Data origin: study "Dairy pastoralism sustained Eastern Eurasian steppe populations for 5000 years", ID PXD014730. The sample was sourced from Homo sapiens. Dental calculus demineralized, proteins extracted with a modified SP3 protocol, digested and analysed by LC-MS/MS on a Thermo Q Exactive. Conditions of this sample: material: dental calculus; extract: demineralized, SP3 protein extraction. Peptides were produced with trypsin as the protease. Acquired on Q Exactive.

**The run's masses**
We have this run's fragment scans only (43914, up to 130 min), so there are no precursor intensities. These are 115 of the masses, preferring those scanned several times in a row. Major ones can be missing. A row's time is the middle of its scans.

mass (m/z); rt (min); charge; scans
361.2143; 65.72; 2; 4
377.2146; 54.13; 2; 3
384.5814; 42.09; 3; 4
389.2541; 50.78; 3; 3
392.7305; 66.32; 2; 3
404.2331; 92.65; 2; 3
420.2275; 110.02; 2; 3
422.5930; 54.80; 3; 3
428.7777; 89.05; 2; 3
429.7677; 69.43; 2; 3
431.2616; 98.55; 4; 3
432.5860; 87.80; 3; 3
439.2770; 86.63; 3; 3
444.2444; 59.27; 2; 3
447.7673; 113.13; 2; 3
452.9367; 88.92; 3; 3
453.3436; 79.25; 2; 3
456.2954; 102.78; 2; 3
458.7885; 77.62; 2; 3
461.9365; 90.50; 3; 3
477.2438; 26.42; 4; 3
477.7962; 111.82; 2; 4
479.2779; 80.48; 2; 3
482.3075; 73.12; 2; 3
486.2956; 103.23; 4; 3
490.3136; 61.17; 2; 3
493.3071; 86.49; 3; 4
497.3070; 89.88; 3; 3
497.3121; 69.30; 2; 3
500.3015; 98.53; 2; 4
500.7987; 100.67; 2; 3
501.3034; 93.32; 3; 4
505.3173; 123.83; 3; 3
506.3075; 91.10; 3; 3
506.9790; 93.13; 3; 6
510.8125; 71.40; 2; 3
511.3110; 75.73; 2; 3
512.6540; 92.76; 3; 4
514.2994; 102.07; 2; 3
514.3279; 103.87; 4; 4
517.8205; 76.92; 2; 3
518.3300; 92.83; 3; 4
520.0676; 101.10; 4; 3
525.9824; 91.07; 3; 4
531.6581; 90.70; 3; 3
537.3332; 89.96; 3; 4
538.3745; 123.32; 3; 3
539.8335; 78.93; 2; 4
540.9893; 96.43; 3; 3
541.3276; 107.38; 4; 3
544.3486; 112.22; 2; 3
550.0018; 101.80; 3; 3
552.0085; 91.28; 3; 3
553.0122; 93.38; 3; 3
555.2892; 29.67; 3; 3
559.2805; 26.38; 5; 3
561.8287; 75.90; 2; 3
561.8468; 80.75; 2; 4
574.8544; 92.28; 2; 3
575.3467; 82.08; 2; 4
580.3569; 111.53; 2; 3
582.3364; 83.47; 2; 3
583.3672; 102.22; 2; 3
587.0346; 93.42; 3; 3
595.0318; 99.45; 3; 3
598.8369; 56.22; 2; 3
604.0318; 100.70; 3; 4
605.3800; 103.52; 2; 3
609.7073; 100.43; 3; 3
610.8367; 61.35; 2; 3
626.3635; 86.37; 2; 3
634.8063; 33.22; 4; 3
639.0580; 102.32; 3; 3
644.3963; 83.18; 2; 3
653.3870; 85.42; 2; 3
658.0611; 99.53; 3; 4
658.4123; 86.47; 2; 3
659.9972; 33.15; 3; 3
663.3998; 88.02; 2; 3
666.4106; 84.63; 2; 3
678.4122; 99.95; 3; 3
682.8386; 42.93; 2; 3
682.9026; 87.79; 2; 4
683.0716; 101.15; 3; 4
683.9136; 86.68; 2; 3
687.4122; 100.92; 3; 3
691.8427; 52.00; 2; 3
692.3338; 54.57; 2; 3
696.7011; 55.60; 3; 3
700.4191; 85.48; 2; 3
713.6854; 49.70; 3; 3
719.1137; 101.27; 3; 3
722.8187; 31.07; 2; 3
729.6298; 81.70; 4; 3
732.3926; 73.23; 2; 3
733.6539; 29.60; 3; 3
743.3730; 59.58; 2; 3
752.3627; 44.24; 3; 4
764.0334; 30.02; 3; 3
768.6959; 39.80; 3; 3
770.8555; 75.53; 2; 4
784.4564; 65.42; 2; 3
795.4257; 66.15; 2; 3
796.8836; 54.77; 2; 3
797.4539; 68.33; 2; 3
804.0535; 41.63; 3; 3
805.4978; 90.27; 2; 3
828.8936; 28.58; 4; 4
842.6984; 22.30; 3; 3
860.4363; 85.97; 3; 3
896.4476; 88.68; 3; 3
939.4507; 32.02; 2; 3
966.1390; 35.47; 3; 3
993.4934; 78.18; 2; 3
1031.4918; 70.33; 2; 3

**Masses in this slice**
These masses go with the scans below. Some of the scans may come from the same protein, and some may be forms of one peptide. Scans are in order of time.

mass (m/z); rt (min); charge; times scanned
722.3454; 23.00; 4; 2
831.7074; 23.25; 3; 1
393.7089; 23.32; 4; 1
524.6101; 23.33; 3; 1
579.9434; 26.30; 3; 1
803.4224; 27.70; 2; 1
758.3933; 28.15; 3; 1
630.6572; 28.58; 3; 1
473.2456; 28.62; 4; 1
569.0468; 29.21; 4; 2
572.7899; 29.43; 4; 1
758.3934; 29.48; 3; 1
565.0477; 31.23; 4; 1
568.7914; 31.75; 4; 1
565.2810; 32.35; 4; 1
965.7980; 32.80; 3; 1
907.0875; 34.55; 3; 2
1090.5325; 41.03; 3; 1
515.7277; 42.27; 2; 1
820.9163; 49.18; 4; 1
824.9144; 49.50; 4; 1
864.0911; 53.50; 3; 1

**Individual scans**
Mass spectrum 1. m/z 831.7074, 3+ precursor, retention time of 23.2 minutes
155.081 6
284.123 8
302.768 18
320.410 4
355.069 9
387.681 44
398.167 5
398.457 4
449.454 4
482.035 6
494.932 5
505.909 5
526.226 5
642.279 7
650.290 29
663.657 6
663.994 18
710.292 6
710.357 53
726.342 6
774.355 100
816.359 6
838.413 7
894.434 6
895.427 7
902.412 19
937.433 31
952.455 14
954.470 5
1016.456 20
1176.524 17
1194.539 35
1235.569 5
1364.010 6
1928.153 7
Ion assignments: 155.081 is internal GP; 284.123 is internal PGE; 387.681 is y(7)++; 398.167 is b(5)+; 526.226 is b(7)+; 650.290 is y(13)++; 710.357 is y(7)-CH4SO+; 774.355 is y(7)+; 838.413 is y(9)-CH4SO+; 902.412 is y(9)+; 937.433 is b(11)+; 952.455 is y(10)-CH4SO+; 1016.456 is y(10)+; 1176.524 is b(14)-H2O+; 1194.539 is b(14)+; 1235.569 is y(13)-CH4SO+
Likeliest peptide: GDAGPAGPKGEP(+15.99)GSPGENGAP(+15.99)GQM(+15.99)GPR (confidence 30%); GDAGPAGPKGEP(+15.99)GSPGENGAP(+15.99)GQMGP(+15.99)R (confidence 10%); something else (confidence 60%)
Too few site-determining ions to place the modification firmly.

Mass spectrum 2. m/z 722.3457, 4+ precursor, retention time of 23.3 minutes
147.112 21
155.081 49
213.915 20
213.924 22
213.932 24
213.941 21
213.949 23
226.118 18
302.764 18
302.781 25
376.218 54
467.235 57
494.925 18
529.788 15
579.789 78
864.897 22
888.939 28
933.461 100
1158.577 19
Ion assignments: 147.112 is y(1)+; 155.081 is b(2)+; 226.118 is internal PQ; 376.218 is y(4)+; 467.235 is y(10)++; 579.789 is y(13)++; 864.897 is b(20)++; 933.461 is y(10)+; 1158.577 is y(13)+
Likeliest peptide: GPSGPQGPGGPP(+15.99)GPKGNSGEPGAP(+15.99)GSKGDTGAK (confidence 20%); GPSGPQGP(+15.99)GGPPGPKGNSGEPGAP(+15.99)GSKGDTGAK (confidence 15%); something else (confidence 65%)
Too few site-determining ions to place the modification firmly.

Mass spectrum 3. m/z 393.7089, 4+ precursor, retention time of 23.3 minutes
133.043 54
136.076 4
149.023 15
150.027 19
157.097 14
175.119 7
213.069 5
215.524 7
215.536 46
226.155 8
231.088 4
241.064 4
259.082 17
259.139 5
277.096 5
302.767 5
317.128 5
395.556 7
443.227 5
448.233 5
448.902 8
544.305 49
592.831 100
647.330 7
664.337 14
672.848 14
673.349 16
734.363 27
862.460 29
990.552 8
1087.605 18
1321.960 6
Ion assignments: 133.043 is imm C(cam); 157.097 is internal GV; 175.119 is y(1)+; 226.155 is internal PK; 317.128 is internal GVC(+57.02); 395.556 is y(10)+++; 448.233 is y(3)+; 448.902 is y(11)+++; 544.305 is y(9)++; 592.831 is y(10)++; 647.330 is y(5)+; 664.337 is y(11)-NH3++; 672.848 is y(11)++; 673.349 is y(11)++ M+1; 734.363 is y(6)+; 862.460 is y(7)+; 990.552 is y(8)+; 1087.605 is y(9)+
Likeliest peptide: AGVC(+57.02)PPKKSAQC(+57.02)LR (confidence 99%)

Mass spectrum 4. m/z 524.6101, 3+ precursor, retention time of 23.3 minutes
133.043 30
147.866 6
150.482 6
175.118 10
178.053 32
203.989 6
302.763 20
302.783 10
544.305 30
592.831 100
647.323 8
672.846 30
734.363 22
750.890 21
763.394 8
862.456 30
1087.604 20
The same neutral mass as scan 3, in a different charge state and at about the same time. Recurring here: that scan's y(1)+, y(5)+, y(6)+, y(7)+, y(9)+, y(9)++, y(10)++ and y(11)++.
Ion assignments: 133.043 is imm C(cam); 175.118 is y(1)+; 544.305 is y(9)++; 592.831 is y(10)++; 647.323 is y(5)+; 672.846 is y(11)++; 734.363 is y(6)+; 750.890 is y(13)++; 862.456 is y(7)+; 1087.604 is y(9)+
Likeliest peptide: AGVC(+57.02)PPKKSAQC(+57.02)LR (confidence 99%)

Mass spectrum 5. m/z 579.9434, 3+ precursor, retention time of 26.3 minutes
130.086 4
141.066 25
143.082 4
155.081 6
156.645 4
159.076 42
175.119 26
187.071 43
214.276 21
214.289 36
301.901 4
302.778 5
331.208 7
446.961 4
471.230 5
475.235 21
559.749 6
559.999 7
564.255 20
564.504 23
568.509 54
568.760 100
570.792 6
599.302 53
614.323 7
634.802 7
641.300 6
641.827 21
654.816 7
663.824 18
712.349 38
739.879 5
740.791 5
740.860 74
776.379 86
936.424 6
Ion assignments: 155.081 is internal GP; 159.076 is a(2)+; 175.119 is y(1)+; 187.071 is b(2)+; 331.208 is y(3)+; 570.792 is y(11)++; 599.302 is y(12)++; 614.323 is y(6)+; 654.816 is y(13)-H2O++; 663.824 is y(13)++; 712.349 is y(14)++; 740.860 is y(15)++; 776.379 is y(16)++
Likeliest peptide: GEAGPQ(+0.98)GPRGSEGPQ(+0.98)GVR (confidence 99%)

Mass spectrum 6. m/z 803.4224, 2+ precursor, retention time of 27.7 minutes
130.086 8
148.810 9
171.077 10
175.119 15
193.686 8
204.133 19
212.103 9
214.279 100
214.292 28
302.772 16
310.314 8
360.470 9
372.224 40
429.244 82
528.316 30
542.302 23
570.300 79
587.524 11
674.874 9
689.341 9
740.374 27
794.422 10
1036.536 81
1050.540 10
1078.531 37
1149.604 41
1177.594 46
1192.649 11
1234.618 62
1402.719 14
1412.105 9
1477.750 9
Ion assignments: 130.086 is y(1)-NH3+; 171.077 is internal P(+15.99)G; 204.133 is y(2)+; 372.224 is y(4)+; 429.244 is y(5)+; 528.316 is y(6)+; 542.302 is a(6)+; 570.300 is b(6)+; 674.874 is y(15)++; 740.374 is b(8)+; 794.422 is precursor-H2O++; 1036.536 is y(12)+; 1050.540 is a(12)+; 1078.531 is b(12)+; 1149.604 is a(13)+; 1177.594 is b(13)+; 1192.649 is y(14)+; 1234.618 is b(14)+; 1402.719 is b(16)+; 1477.750 is y(16)+
Likeliest peptide: AGERGVP(+15.99)GPP(+15.99)GAVGPAGK (confidence 70%); something else (confidence 30%)

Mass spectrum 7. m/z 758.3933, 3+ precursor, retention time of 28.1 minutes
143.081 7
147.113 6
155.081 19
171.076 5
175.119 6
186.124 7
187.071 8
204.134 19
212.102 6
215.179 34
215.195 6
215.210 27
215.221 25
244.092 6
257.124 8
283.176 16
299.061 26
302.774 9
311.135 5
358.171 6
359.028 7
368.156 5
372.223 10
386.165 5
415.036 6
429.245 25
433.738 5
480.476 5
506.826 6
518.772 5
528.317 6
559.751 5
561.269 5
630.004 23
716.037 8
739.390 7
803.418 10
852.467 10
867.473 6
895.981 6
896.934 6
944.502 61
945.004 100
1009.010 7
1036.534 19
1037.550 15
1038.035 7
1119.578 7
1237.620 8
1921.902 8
Ion assignments: 147.113 is y(1)+; 186.124 is y(2)-H2O+; 204.134 is y(2)+; 257.124 is b(4)+; 283.176 is internal PGK; 358.171 is a(5)+; 368.156 is b(5)-H2O+; 372.223 is y(4)+; 386.165 is b(5)+; 429.245 is y(5)+; 433.738 is y(10)++; 518.772 is y(12)++; 528.317 is y(6)+; 561.269 is b(13)-NH3++; 739.390 is y(16)++; 803.418 is y(18)++; 867.473 is y(19)++; 895.981 is y(20)++; 944.502 is y(21)++; 945.004 is y(21)++ M+1; 1009.010 is y(22)++; 1036.534 is y(12)+; 1037.550 is y(23)++; 1237.620 is b(14)+
Likeliest peptide: GAAGEPGKAGERGVP(+15.99)GPP(+15.99)GAVGPAGK (confidence 70%); something else (confidence 30%)

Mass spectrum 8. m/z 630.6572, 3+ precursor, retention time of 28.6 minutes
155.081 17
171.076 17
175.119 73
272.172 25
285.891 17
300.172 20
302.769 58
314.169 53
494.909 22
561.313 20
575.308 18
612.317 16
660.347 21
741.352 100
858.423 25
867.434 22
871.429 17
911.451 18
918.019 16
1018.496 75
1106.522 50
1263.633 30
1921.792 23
Ion assignments: 155.081 is internal PG; 171.076 is internal P(+15.99)G; 175.119 is y(1)+; 314.169 is b(6)++; 575.308 is b(12)++; 660.347 is b(14)++; 741.352 is y(7)+; 858.423 is b(18)++; 867.434 is y(18)++; 911.451 is y(9)+; 1263.633 is y(13)+
Likeliest peptide: RGARGEPGPTGLP(+15.99)GPP(+15.99)GER (confidence 35%); something else (confidence 65%)

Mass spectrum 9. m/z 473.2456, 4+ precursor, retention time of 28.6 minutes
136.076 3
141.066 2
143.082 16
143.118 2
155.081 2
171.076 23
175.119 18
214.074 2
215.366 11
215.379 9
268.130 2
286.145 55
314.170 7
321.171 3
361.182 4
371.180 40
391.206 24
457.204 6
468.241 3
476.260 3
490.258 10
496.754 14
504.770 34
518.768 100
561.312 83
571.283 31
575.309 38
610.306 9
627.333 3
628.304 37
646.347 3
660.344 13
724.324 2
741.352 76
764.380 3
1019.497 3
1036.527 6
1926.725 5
Ion assignments: 143.082 is internal P(+15.99)G-CO; 155.081 is internal PG; 171.076 is internal P(+15.99)G; 175.119 is y(1)+; 268.130 is internal P(+15.99)GP; 286.145 is y(5)++; 314.170 is b(6)++; 361.182 is y(3)+; 371.180 is y(7)++; 391.206 is b(8)++; 457.204 is y(4)-NH3+; 490.258 is b(10)++; 518.768 is b(11)++; 571.283 is y(5)+; 575.309 is b(12)++; 610.306 is b(6)-NH3+; 627.333 is b(6)+; 628.304 is y(6)+; 660.344 is b(14)++; 724.324 is y(7)-NH3+; 741.352 is y(7)+; 764.380 is b(8)-NH3+; 1019.497 is b(11)-NH3+; 1036.527 is b(11)+
Likeliest peptide: RGARGEPGPTGLP(+15.99)GPP(+15.99)GER (confidence 75%); something else (confidence 25%)

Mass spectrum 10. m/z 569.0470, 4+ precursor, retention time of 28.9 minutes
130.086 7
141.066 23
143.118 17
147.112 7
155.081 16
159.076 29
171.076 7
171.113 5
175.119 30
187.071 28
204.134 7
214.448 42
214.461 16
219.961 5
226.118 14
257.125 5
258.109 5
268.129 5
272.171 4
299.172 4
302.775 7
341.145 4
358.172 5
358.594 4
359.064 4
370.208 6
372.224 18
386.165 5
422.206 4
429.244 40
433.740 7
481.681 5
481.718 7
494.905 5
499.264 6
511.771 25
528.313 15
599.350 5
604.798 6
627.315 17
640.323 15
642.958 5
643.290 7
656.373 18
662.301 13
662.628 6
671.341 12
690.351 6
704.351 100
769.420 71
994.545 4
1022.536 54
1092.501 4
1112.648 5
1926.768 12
Ion assignments: 130.086 is y(1)-NH3+; 143.118 is internal AV-CO; 147.112 is y(1)+; 155.081 is internal PG; 159.076 is internal GE-CO; 171.076 is internal P(+15.99)G; 171.113 is internal AV; 187.071 is internal GE; 204.134 is y(2)+; 226.118 is internal GPA; 257.125 is b(4)+; 258.109 is internal AGE; 268.129 is internal GPP(+15.99); 299.172 is internal P(+15.99)GK; 358.172 is a(5)+; 370.208 is internal P(+15.99)GKA; 372.224 is y(4)+; 386.165 is b(5)+; 422.206 is internal PGPP(+15.99)G; 429.244 is y(5)+; 433.740 is y(10)++; 528.313 is y(6)+; 599.350 is y(7)+; 627.315 is b(14)++; 656.373 is y(8)+; 704.351 is b(16)++; 769.420 is y(9)+
Likeliest peptide: GAAGEP(+15.99)GKAGERGVPGPP(+15.99)GAVGPAGK (confidence 35%); something else (confidence 65%)

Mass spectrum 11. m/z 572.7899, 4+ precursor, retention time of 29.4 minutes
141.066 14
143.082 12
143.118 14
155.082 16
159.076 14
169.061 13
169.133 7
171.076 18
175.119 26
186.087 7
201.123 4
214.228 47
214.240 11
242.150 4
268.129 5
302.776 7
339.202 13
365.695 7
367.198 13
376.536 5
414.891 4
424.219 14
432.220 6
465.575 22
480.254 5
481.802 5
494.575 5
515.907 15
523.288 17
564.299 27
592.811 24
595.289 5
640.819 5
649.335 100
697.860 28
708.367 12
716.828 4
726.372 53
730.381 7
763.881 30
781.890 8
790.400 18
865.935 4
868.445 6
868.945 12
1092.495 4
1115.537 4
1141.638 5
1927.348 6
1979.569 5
Ion assignments: 143.082 is internal P(+15.99)G-CO; 155.082 is internal GP; 159.076 is a(2)+; 169.061 is b(2)-H2O+; 171.076 is internal P(+15.99)G; 175.119 is y(1)+; 186.087 is internal QG; 268.129 is internal P(+15.99)GP; 367.198 is internal P(+15.99)GPV; 376.536 is y(11)+++; 424.219 is internal P(+15.99)GPVG; 465.575 is y(14)+++; 480.254 is y(9)++; 523.288 is internal P(+15.99)GPVGV; 564.299 is y(11)++; 592.811 is y(12)++; 640.819 is y(13)-NH3++; 649.335 is y(13)++; 697.860 is y(14)++; 726.372 is y(15)++; 781.890 is y(16)-NH3++; 790.400 is y(16)++; 868.445 is y(18)++; 868.945 is y(18)++ M+1
Likeliest peptide: GEP(+15.99)GPVGVQGPP(+15.99)GPAGEEGKRGAR (confidence 35%); something else (confidence 65%)

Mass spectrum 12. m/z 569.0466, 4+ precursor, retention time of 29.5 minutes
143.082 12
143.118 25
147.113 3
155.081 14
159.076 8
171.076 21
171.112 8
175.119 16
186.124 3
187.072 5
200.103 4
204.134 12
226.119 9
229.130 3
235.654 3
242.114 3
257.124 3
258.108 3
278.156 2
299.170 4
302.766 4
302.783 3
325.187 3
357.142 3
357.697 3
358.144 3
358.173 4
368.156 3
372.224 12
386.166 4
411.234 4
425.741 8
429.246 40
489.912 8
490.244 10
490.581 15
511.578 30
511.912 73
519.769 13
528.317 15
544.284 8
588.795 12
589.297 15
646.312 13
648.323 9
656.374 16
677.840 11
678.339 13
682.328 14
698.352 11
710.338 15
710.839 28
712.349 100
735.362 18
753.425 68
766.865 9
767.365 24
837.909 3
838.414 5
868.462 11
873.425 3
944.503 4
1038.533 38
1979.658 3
Ion assignments: 147.113 is y(1)+; 186.124 is y(2)-H2O+; 200.103 is b(3)+; 204.134 is y(2)+; 226.119 is internal PGA; 229.130 is a(4)+; 257.124 is b(4)+; 258.108 is internal AGE; 299.170 is internal P(+15.99)GK; 325.187 is internal PGAV; 357.142 is internal GEP(+15.99)G; 358.173 is a(5)+; 368.156 is b(5)-H2O+; 372.224 is y(4)+; 386.166 is b(5)+; 425.741 is y(10)++; 429.246 is y(5)+; 528.317 is y(6)+; 656.374 is y(8)+; 712.349 is b(16)++; 753.425 is y(9)+; 837.909 is b(19)++; 838.414 is b(19)++ M+1; 873.425 is b(20)++; 944.503 is y(21)++
Likeliest peptide: GAAGEP(+15.99)GKAGERGVP(+15.99)GPPGAVGPAGK (confidence 30%); something else (confidence 70%)

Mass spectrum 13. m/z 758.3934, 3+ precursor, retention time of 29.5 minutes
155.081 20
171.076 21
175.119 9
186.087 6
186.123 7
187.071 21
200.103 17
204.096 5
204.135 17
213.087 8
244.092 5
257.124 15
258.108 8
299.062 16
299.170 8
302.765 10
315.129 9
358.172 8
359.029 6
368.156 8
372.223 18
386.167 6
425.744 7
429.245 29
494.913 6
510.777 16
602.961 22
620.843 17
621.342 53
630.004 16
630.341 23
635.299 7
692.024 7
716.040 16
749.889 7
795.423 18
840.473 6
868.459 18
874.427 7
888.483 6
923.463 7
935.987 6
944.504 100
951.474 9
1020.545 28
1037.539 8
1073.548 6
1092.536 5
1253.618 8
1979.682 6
Ion assignments: 155.081 is internal GP; 171.076 is internal P(+15.99)G; 186.123 is y(2)-H2O+; 187.071 is internal GE; 200.103 is b(3)+; 204.135 is y(2)+; 257.124 is b(4)+; 258.108 is internal AGE; 299.170 is internal P(+15.99)GK; 358.172 is a(5)+; 368.156 is b(5)-H2O+; 372.223 is y(4)+; 386.167 is b(5)+; 425.744 is y(10)++; 429.245 is y(5)+; 510.777 is y(12)++; 692.024 is y(23)+++; 795.423 is y(18)++; 935.987 is y(21)-NH3++; 944.504 is y(21)++; 951.474 is b(22)++; 1020.545 is y(12)+; 1037.539 is y(23)++; 1253.618 is b(14)+
Likeliest peptide: GAAGEP(+15.99)GKAGERGVP(+15.99)GPPGAVGPAGK (confidence 30%); GAAGEP(+15.99)GKAGERGVPGPP(+15.99)GAVGPAGK (confidence 5%); something else (confidence 65%)
Too few site-determining ions to place the modification firmly.

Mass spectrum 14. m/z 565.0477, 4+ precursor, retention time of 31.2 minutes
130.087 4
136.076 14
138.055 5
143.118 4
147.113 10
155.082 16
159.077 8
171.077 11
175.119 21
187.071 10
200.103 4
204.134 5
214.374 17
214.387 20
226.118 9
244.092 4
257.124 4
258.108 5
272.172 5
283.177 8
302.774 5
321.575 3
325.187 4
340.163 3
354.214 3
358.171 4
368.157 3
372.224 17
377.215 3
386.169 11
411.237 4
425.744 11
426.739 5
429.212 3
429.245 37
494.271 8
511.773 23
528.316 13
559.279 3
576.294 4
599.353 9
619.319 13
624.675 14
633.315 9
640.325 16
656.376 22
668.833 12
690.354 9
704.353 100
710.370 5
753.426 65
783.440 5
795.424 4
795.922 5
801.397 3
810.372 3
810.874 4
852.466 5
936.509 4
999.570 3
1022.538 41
Ion assignments: 130.087 is y(1)-NH3+; 147.113 is y(1)+; 155.082 is internal PG; 159.077 is internal GE-CO; 171.077 is internal P(+15.99)G; 187.071 is internal GE; 200.103 is b(3)+; 204.134 is y(2)+; 226.118 is internal PGA; 257.124 is b(4)+; 258.108 is internal AGE; 283.177 is internal PGK; 325.187 is internal PGAV; 354.214 is y(4)-H2O+; 358.171 is a(5)+; 368.157 is b(5)-H2O+; 372.224 is y(4)+; 377.215 is y(9)++; 386.169 is b(5)+; 411.237 is internal PGKAG; 425.744 is y(10)++; 429.245 is y(5)+; 528.316 is y(6)+; 599.353 is y(7)+; 619.319 is b(14)++; 624.675 is y(21)+++; 656.376 is y(8)+; 704.353 is b(16)++; 710.370 is y(24)+++; 753.426 is y(9)+; 795.424 is y(18)++; 795.922 is y(18)++ M+1; 936.509 is y(21)++
Likeliest peptide: GAAGEPGKAGERGVP(+15.99)GPPGAVGPAGK (confidence 70%); something else (confidence 30%)

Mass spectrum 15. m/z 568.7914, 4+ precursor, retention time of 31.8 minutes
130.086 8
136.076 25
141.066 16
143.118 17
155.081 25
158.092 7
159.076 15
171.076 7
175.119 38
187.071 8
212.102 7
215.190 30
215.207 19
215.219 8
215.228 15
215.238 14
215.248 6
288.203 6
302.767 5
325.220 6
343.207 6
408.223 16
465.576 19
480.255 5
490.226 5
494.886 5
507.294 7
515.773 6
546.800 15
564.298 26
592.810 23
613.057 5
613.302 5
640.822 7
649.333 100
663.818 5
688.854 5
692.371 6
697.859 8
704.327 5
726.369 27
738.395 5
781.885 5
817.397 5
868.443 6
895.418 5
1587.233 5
Ion assignments: 155.081 is internal PG; 158.092 is y(1)-NH3+; 159.076 is a(2)+; 171.076 is internal P(+15.99)G; 175.119 is y(1)+; 187.071 is b(2)+; 408.223 is internal PGPVG; 465.576 is y(14)+++; 480.255 is y(9)++; 507.294 is internal PGPVGV; 515.773 is y(10)++; 564.298 is y(11)++; 592.810 is y(12)++; 640.822 is y(13)-NH3++; 649.333 is y(13)++; 688.854 is y(14)-H2O++; 697.859 is y(14)++; 726.369 is y(15)++; 781.885 is y(16)-NH3++; 868.443 is y(18)++
Likeliest peptide: GEPGPVGVQGPP(+15.99)GPAGEEGKRGAR (confidence 40%); something else (confidence 60%)

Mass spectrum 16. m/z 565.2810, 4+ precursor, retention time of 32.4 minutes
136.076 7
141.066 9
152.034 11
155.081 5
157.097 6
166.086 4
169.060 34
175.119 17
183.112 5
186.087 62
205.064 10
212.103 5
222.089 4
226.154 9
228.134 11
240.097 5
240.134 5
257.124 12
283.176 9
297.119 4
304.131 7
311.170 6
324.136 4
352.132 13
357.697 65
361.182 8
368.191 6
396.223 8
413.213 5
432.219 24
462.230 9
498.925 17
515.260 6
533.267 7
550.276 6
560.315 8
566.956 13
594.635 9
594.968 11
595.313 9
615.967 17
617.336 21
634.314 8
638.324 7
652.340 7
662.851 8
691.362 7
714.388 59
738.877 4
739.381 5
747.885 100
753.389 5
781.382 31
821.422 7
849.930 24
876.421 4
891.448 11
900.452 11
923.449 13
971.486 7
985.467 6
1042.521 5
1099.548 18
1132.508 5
Ion assignments: 155.081 is internal GP; 157.097 is internal GV; 169.060 is b(2)-NH3+; 175.119 is y(1)+; 186.087 is b(2)+; 205.064 is internal M(+15.99)G; 226.154 is internal PK; 228.134 is internal AGV; 240.097 is b(3)-NH3+; 257.124 is b(3)+; 283.176 is internal GPK; 297.119 is b(4)-NH3+; 304.131 is internal GVM(+15.99); 352.132 is internal M(+15.99)GF; 357.697 is y(7)++; 361.182 is y(3)+; 396.223 is internal P(+15.99)GPK; 413.213 is b(5)+; 432.219 is y(4)+; 498.925 is y(16)+++; 550.276 is y(12)++; 560.315 is y(5)+; 566.956 is y(18)+++; 615.967 is y(19)+++; 617.336 is y(6)+; 662.851 is y(14)++; 691.362 is y(15)++; 714.388 is y(7)+; 738.877 is y(16)-H2O++; 739.381 is y(16)-H2O++ M+1; 747.885 is y(16)++; 821.422 is y(17)++; 849.930 is y(18)++; 891.448 is y(19)-CH4SO++; 900.452 is y(9)+; 923.449 is y(19)++; 971.486 is y(10)+; 1042.521 is y(11)+; 1099.548 is y(12)+
Likeliest peptide: GQAGVM(+15.99)GFP(+15.99)GPKGAAGEPGKAGER (confidence 90%)

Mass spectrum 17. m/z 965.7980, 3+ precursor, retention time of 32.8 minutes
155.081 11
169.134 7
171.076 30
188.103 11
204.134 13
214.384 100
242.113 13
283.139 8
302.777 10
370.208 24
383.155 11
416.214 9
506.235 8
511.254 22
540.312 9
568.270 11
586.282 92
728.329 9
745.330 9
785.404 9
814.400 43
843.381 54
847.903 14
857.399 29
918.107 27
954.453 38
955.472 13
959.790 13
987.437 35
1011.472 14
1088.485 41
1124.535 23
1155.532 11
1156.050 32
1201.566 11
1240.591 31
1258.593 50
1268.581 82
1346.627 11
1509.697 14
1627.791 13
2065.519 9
Ion assignments: 155.081 is internal GP; 171.076 is internal P(+15.99)G; 204.134 is y(2)+; 242.113 is internal P(+15.99)GA; 370.208 is internal P(+15.99)GAK; 383.155 is internal P(+15.99)GPD; 416.214 is y(4)+; 540.312 is internal P(+15.99)GAKGL; 568.270 is y(6)-H2O+; 586.282 is y(6)+; 728.329 is b(8)+; 814.400 is y(18)++; 843.381 is y(9)+; 847.903 is b(19)++; 959.790 is precursor-H2O+++; 987.437 is y(11)+; 1088.485 is y(12)+; 1201.566 is y(13)+; 1240.591 is b(28)++; 1258.593 is y(14)+; 1268.581 is b(14)+; 1346.627 is b(30)++; 1509.697 is b(17)+; 1627.791 is y(18)+
Likeliest peptide: GSP(+15.99)GEAGRP(+15.99)GEAGLP(+15.99)GAKGLTGSP(+15.99)GSP(+15.99)GPDGK (confidence 30%); something else (confidence 70%)

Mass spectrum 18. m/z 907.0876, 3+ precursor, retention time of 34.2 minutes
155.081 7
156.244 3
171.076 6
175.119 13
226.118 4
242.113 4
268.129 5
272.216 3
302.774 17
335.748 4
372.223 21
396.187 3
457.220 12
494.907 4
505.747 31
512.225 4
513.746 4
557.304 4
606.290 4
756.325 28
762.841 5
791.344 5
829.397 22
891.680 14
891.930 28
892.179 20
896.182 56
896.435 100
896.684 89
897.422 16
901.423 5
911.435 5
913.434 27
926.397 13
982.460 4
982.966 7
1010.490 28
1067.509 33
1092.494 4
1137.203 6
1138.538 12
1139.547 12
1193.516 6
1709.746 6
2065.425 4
Ion assignments: 226.118 is internal AGP; 242.113 is b(3)+; 268.129 is internal P(+15.99)GP; 372.223 is y(4)+; 457.220 is y(10)++; 505.747 is y(11)++; 512.225 is b(11)++; 557.304 is y(6)+; 756.325 is b(8)+; 791.344 is b(17)++; 897.422 is y(20)++; 913.434 is y(10)+; 926.397 is b(10)+; 982.460 is y(22)++; 982.966 is y(22)++ M+1; 1010.490 is y(11)+; 1067.509 is y(12)+; 1138.538 is y(13)+; 1139.547 is y(13)+ M+1; 1193.516 is b(13)+; 1709.746 is b(19)+
Likeliest peptide: GAP(+15.99)GDRGEP(+15.99)GPP(+15.99)GP(+15.99)AGFAGPP(+15.99)GADGQPGAK (confidence 35%); something else (confidence 65%)

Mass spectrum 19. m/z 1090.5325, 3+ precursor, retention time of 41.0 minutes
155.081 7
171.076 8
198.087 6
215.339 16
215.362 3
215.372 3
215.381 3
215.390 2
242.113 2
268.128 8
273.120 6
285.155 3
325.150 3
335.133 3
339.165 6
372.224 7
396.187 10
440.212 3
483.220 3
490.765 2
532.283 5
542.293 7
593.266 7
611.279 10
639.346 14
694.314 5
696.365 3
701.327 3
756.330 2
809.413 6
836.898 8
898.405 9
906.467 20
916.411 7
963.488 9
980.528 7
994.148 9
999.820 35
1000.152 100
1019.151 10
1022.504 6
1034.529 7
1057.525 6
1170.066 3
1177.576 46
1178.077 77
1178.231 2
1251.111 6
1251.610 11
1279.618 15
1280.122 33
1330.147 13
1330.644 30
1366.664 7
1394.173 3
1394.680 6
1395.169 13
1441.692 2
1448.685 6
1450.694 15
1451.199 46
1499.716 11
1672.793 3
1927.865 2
Ion assignments: 198.087 is b(3)-H2O+; 242.113 is internal P(+15.99)GA; 268.128 is internal GPP(+15.99); 273.120 is b(4)+; 325.150 is internal GPP(+15.99)G; 339.165 is internal AGPP(+15.99); 372.224 is y(4)+; 396.187 is internal P(+15.99)GPAG; 440.212 is internal PP(+15.99)GAT; 483.220 is b(6)+; 542.293 is y(6)+; 593.266 is b(8)-H2O+; 611.279 is b(8)+; 639.346 is y(7)+; 694.314 is b(9)-H2O+; 696.365 is y(8)+; 809.413 is y(9)+; 836.898 is y(19)++; 898.405 is b(11)-H2O+; 906.467 is y(10)+; 916.411 is b(11)+; 963.488 is y(11)+; 1034.529 is y(12)+; 1177.576 is y(27)++; 1178.077 is y(27)++ M+1; 1251.111 is y(28)++; 1251.610 is y(28)++ M+1; 1279.618 is y(29)++; 1280.122 is y(29)++ M+1; 1330.147 is y(30)++; 1330.644 is y(30)++ M+1; 1394.173 is y(32)++; 1394.680 is y(32)++ M+1; 1441.692 is b(17)+; 1450.694 is y(33)++; 1451.199 is y(33)++ M+1; 1672.793 is y(19)+
Likeliest peptide: GSAGPP(+15.99)GATGFP(+15.99)GAAGRVGP(+15.99)P(+15.99)GPSGNAGPP(+15.99)GPP(+15.99)GPAGK (confidence 20%); GSAGPP(+15.99)GATGFP(+15.99)GAAGRVGPP(+15.99)GP(+15.99)SGNAGPP(+15.99)GPP(+15.99)GPAGK (confidence 20%); something else (confidence 60%)
Too few site-determining ions to place the modification firmly.

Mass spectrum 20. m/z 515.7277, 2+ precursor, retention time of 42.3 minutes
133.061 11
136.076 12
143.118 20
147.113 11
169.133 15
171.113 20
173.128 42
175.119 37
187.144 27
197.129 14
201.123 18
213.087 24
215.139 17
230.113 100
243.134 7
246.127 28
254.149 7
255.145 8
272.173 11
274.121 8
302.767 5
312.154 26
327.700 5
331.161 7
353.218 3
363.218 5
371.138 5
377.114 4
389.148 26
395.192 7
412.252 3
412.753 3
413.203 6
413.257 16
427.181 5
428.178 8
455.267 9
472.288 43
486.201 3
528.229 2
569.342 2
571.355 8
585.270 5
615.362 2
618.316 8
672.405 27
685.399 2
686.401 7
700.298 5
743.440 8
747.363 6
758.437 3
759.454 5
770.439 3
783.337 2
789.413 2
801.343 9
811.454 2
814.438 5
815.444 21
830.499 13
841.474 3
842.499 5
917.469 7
Ion assignments: 133.061 is y(1)+; 213.087 is y(2)-NH3+; 230.113 is y(2)+; 246.127 is a(2)+; 274.121 is b(2)+; 312.154 is internal DPV; 331.161 is y(3)+; 371.138 is b(3)-H2O+; 389.148 is b(3)+; 413.203 is internal PVDT; 427.181 is internal DPVD; 428.178 is y(4)-H2O+; 486.201 is b(4)+; 528.229 is y(5)-NH3+; 585.270 is b(5)+; 700.298 is b(6)+; 783.337 is b(7)-H2O+; 801.343 is b(7)+
Likeliest peptide: C(+57.02)LDPVDTPN (confidence 99%)

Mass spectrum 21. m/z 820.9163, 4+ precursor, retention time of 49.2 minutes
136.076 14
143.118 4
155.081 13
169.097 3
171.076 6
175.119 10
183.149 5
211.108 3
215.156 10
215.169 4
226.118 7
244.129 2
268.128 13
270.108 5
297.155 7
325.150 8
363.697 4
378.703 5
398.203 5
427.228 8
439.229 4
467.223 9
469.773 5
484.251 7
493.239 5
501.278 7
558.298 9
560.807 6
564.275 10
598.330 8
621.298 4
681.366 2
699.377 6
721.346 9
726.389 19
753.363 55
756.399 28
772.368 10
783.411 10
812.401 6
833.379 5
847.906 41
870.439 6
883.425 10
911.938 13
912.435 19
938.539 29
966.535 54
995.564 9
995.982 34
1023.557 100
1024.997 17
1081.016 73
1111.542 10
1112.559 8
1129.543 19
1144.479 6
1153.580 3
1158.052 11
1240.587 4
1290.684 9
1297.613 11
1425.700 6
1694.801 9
Ion assignments: 155.081 is internal GP; 169.097 is internal PA; 171.076 is internal P(+15.99)G; 175.119 is y(1)+; 211.108 is internal PP(+15.99); 226.118 is internal GPA; 244.129 is a(3)+; 268.128 is internal GPP(+15.99); 270.108 is internal PGD; 297.155 is internal PAGA; 325.150 is internal GPP(+15.99)G; 363.697 is y(8)++; 378.703 is b(8)++; 398.203 is internal PGDK; 427.228 is b(9)++; 467.223 is internal P(+15.99)GPAGA; 484.251 is y(11)++; 493.239 is internal PP(+15.99)GPAG; 501.278 is y(5)+; 558.298 is y(6)+; 560.807 is b(12)++; 598.330 is b(6)+; 681.366 is b(7)-H2O+; 699.377 is b(7)+; 726.389 is y(8)+; 753.363 is y(26)+++; 756.399 is b(8)+; 772.368 is y(27)+++; 783.411 is y(9)+; 847.906 is y(19)++; 870.439 is y(10)+; 883.425 is y(20)++; 911.938 is y(21)++; 912.435 is y(21)++ M+1; 938.539 is a(10)+; 966.535 is b(10)+; 995.564 is a(11)+; 995.982 is y(23)++; 1023.557 is b(11)+; 1081.016 is y(25)++; 1111.542 is y(13)+; 1129.543 is y(26)++; 1158.052 is y(27)++; 1240.587 is y(14)+; 1290.684 is b(14)+; 1297.613 is y(15)+; 1425.700 is y(16)+; 1694.801 is y(19)+
Likeliest peptide: DGVRGLTGPIGPP(+15.99)GPAGAPGDKGESGPSGPAGPTGAR (confidence 75%); something else (confidence 25%)

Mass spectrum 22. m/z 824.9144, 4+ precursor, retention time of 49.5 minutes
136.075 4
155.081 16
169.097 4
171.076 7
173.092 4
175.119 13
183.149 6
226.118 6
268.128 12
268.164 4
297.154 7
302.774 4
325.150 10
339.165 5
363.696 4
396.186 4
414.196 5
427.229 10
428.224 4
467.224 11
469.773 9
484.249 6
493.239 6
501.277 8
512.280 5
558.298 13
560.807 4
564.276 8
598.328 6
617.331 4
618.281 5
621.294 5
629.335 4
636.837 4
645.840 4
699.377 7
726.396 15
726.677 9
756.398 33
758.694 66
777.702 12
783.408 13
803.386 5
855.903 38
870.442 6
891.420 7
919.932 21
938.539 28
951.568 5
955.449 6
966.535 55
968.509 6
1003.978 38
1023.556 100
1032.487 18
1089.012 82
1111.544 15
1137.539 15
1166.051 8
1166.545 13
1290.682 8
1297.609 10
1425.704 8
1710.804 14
Ion assignments: 155.081 is internal GP; 169.097 is internal PA; 171.076 is internal P(+15.99)G; 175.119 is y(1)+; 226.118 is internal GPA; 268.128 is internal GPP(+15.99); 268.164 is internal GPI; 297.154 is internal PAGA; 325.150 is internal GPP(+15.99)G; 339.165 is internal P(+15.99)GPA; 363.696 is y(8)++; 396.186 is internal P(+15.99)GPAG; 414.196 is internal P(+15.99)GDK; 427.229 is b(9)++; 428.224 is b(4)+; 467.224 is internal P(+15.99)GPAGA; 484.249 is y(11)++; 493.239 is internal PP(+15.99)GPAG; 501.277 is y(5)+; 512.280 is b(11)++; 558.298 is y(6)+; 560.807 is b(12)++; 598.328 is b(6)+; 617.331 is b(13)++; 629.335 is y(7)+; 636.837 is b(14)-H2O++; 645.840 is b(14)++; 699.377 is b(7)+; 756.398 is b(8)+; 758.694 is y(26)+++; 777.702 is y(27)+++; 783.408 is y(9)+; 855.903 is y(19)++; 870.442 is y(10)+; 891.420 is y(20)++; 919.932 is y(21)++; 938.539 is a(10)+; 955.449 is y(22)++; 966.535 is b(10)+; 1003.978 is y(23)++; 1023.556 is b(11)+; 1032.487 is y(24)++; 1089.012 is y(25)++; 1111.544 is y(13)+; 1137.539 is y(26)++; 1166.051 is y(27)++; 1166.545 is y(27)++ M+1; 1290.682 is b(14)+; 1297.609 is y(15)+; 1425.704 is y(16)+; 1710.804 is y(19)+
Likeliest peptide: DGVRGLTGPIGPP(+15.99)GPAGAP(+15.99)GDKGESGPSGPAGPTGAR (confidence 75%); something else (confidence 25%)

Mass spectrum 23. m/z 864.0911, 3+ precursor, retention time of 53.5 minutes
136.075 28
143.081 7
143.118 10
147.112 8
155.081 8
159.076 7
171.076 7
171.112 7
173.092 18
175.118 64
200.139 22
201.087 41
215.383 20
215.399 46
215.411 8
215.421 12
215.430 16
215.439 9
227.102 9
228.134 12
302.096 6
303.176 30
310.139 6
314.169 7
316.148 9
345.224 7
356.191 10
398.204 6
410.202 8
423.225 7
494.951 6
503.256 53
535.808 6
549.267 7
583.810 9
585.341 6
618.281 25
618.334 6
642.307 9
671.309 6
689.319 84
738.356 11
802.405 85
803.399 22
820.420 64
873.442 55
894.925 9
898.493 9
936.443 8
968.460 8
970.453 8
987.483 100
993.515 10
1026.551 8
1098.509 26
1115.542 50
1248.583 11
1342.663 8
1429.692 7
Ion assignments: 173.092 is a(2)+; 175.118 is y(1)+; 200.139 is internal NL-CO; 201.087 is b(2)+; 228.134 is internal NL; 303.176 is y(2)+; 314.169 is b(3)+; 356.191 is internal NLQ; 503.256 is y(4)+; 549.267 is y(10)-H2O++; 618.281 is y(5)+; 642.307 is b(6)+; 671.309 is y(6)-H2O+; 689.319 is y(6)+; 738.356 is b(13)++; 802.405 is y(7)+; 873.442 is y(8)+; 894.925 is b(16)++; 898.493 is b(8)+; 970.453 is y(9)-NH3+; 987.483 is y(9)+; 1026.551 is b(9)+; 1098.509 is y(10)-NH3+; 1115.542 is y(10)+; 1248.583 is b(11)+; 1342.663 is y(12)+
Likeliest peptide: AEIDNVKKQC(+47.98)ANLQNAIADAEQR (confidence 85%); something else (confidence 15%)

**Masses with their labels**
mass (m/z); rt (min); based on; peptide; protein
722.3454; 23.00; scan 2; GPSGPQGPGGPP(+15.99)GPKGNSGEPGAP(+15.99)GSKGDTGAK (only a guess); COL1A1, if the peptide is right
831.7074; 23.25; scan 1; GDAGPAGPKGEP(+15.99)GSPGENGAP(+15.99)GQM(+15.99)GPR (only a guess); COL1A1, if the peptide is right
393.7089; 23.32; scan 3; AGVC(+57.02)PPKKSAQC(+57.02)LR; SLPI
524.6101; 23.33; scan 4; AGVC(+57.02)PPKKSAQC(+57.02)LR; SLPI
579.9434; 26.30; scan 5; GEAGPQ(+0.98)GPRGSEGPQ(+0.98)GVR; COL1A1
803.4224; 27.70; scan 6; AGERGVP(+15.99)GPP(+15.99)GAVGPAGK (uncertain); COL1A1, if the peptide is right
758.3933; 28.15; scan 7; GAAGEPGKAGERGVP(+15.99)GPP(+15.99)GAVGPAGK (uncertain); COL1A1, if the peptide is right
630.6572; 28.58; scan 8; RGARGEPGPTGLP(+15.99)GPP(+15.99)GER (only a guess); COL1A1, if the peptide is right
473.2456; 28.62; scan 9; RGARGEPGPTGLP(+15.99)GPP(+15.99)GER (uncertain); COL1A1, if the peptide is right
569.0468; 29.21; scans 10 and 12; GAAGEP(+15.99)GKAGERGVPGPP(+15.99)GAVGPAGK (only a guess); COL1A1, if the peptide is right
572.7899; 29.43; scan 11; GEP(+15.99)GPVGVQGPP(+15.99)GPAGEEGKRGAR (only a guess); COL1A1, if the peptide is right
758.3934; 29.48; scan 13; GAAGEP(+15.99)GKAGERGVP(+15.99)GPPGAVGPAGK (only a guess); COL1A1, if the peptide is right
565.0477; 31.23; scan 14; GAAGEPGKAGERGVP(+15.99)GPPGAVGPAGK (uncertain); COL1A1, if the peptide is right
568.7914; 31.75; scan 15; GEPGPVGVQGPP(+15.99)GPAGEEGKRGAR (only a guess); COL1A1, if the peptide is right
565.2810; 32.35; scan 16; GQAGVM(+15.99)GFP(+15.99)GPKGAAGEPGKAGER; COL1A1
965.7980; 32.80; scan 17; GSP(+15.99)GEAGRP(+15.99)GEAGLP(+15.99)GAKGLTGSP(+15.99)GSP(+15.99)GPDGK (only a guess); COL1A1, if the peptide is right
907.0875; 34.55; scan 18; GAP(+15.99)GDRGEP(+15.99)GPP(+15.99)GP(+15.99)AGFAGPP(+15.99)GADGQPGAK (only a guess); COL1A1, if the peptide is right
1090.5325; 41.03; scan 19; GSAGPP(+15.99)GATGFP(+15.99)GAAGRVGP(+15.99)P(+15.99)GPSGNAGPP(+15.99)GPP(+15.99)GPAGK (only a guess); COL1A1, if the peptide is right
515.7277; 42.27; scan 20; C(+57.02)LDPVDTPN; SLPI
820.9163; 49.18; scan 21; DGVRGLTGPIGPP(+15.99)GPAGAPGDKGESGPSGPAGPTGAR (uncertain); COL1A1, if the peptide is right
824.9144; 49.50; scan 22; DGVRGLTGPIGPP(+15.99)GPAGAP(+15.99)GDKGESGPSGPAGPTGAR (uncertain); COL1A1, if the peptide is right
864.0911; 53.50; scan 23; AEIDNVKKQC(+47.98)ANLQNAIADAEQR; KRT5 (or a close relative), a contaminant

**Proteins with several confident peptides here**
- Scans 3, 4 and 20: 2 peptides of Antileukoproteinase (SLPI, P03973). These scans cover residues 32-45 and 72-80 of its 132 residues.
- Scans 5 and 16: 2 peptides of Collagen alpha-1(I) chain (COL1A1, P02452). These scans cover residues 353-370 and 575-598 of its 1464 residues. Scans 1, 2, 6, 7, 8, 9, 10, 11, 12, 13, 14, 15, 17, 18, 19, 21 and 22 may belong here too.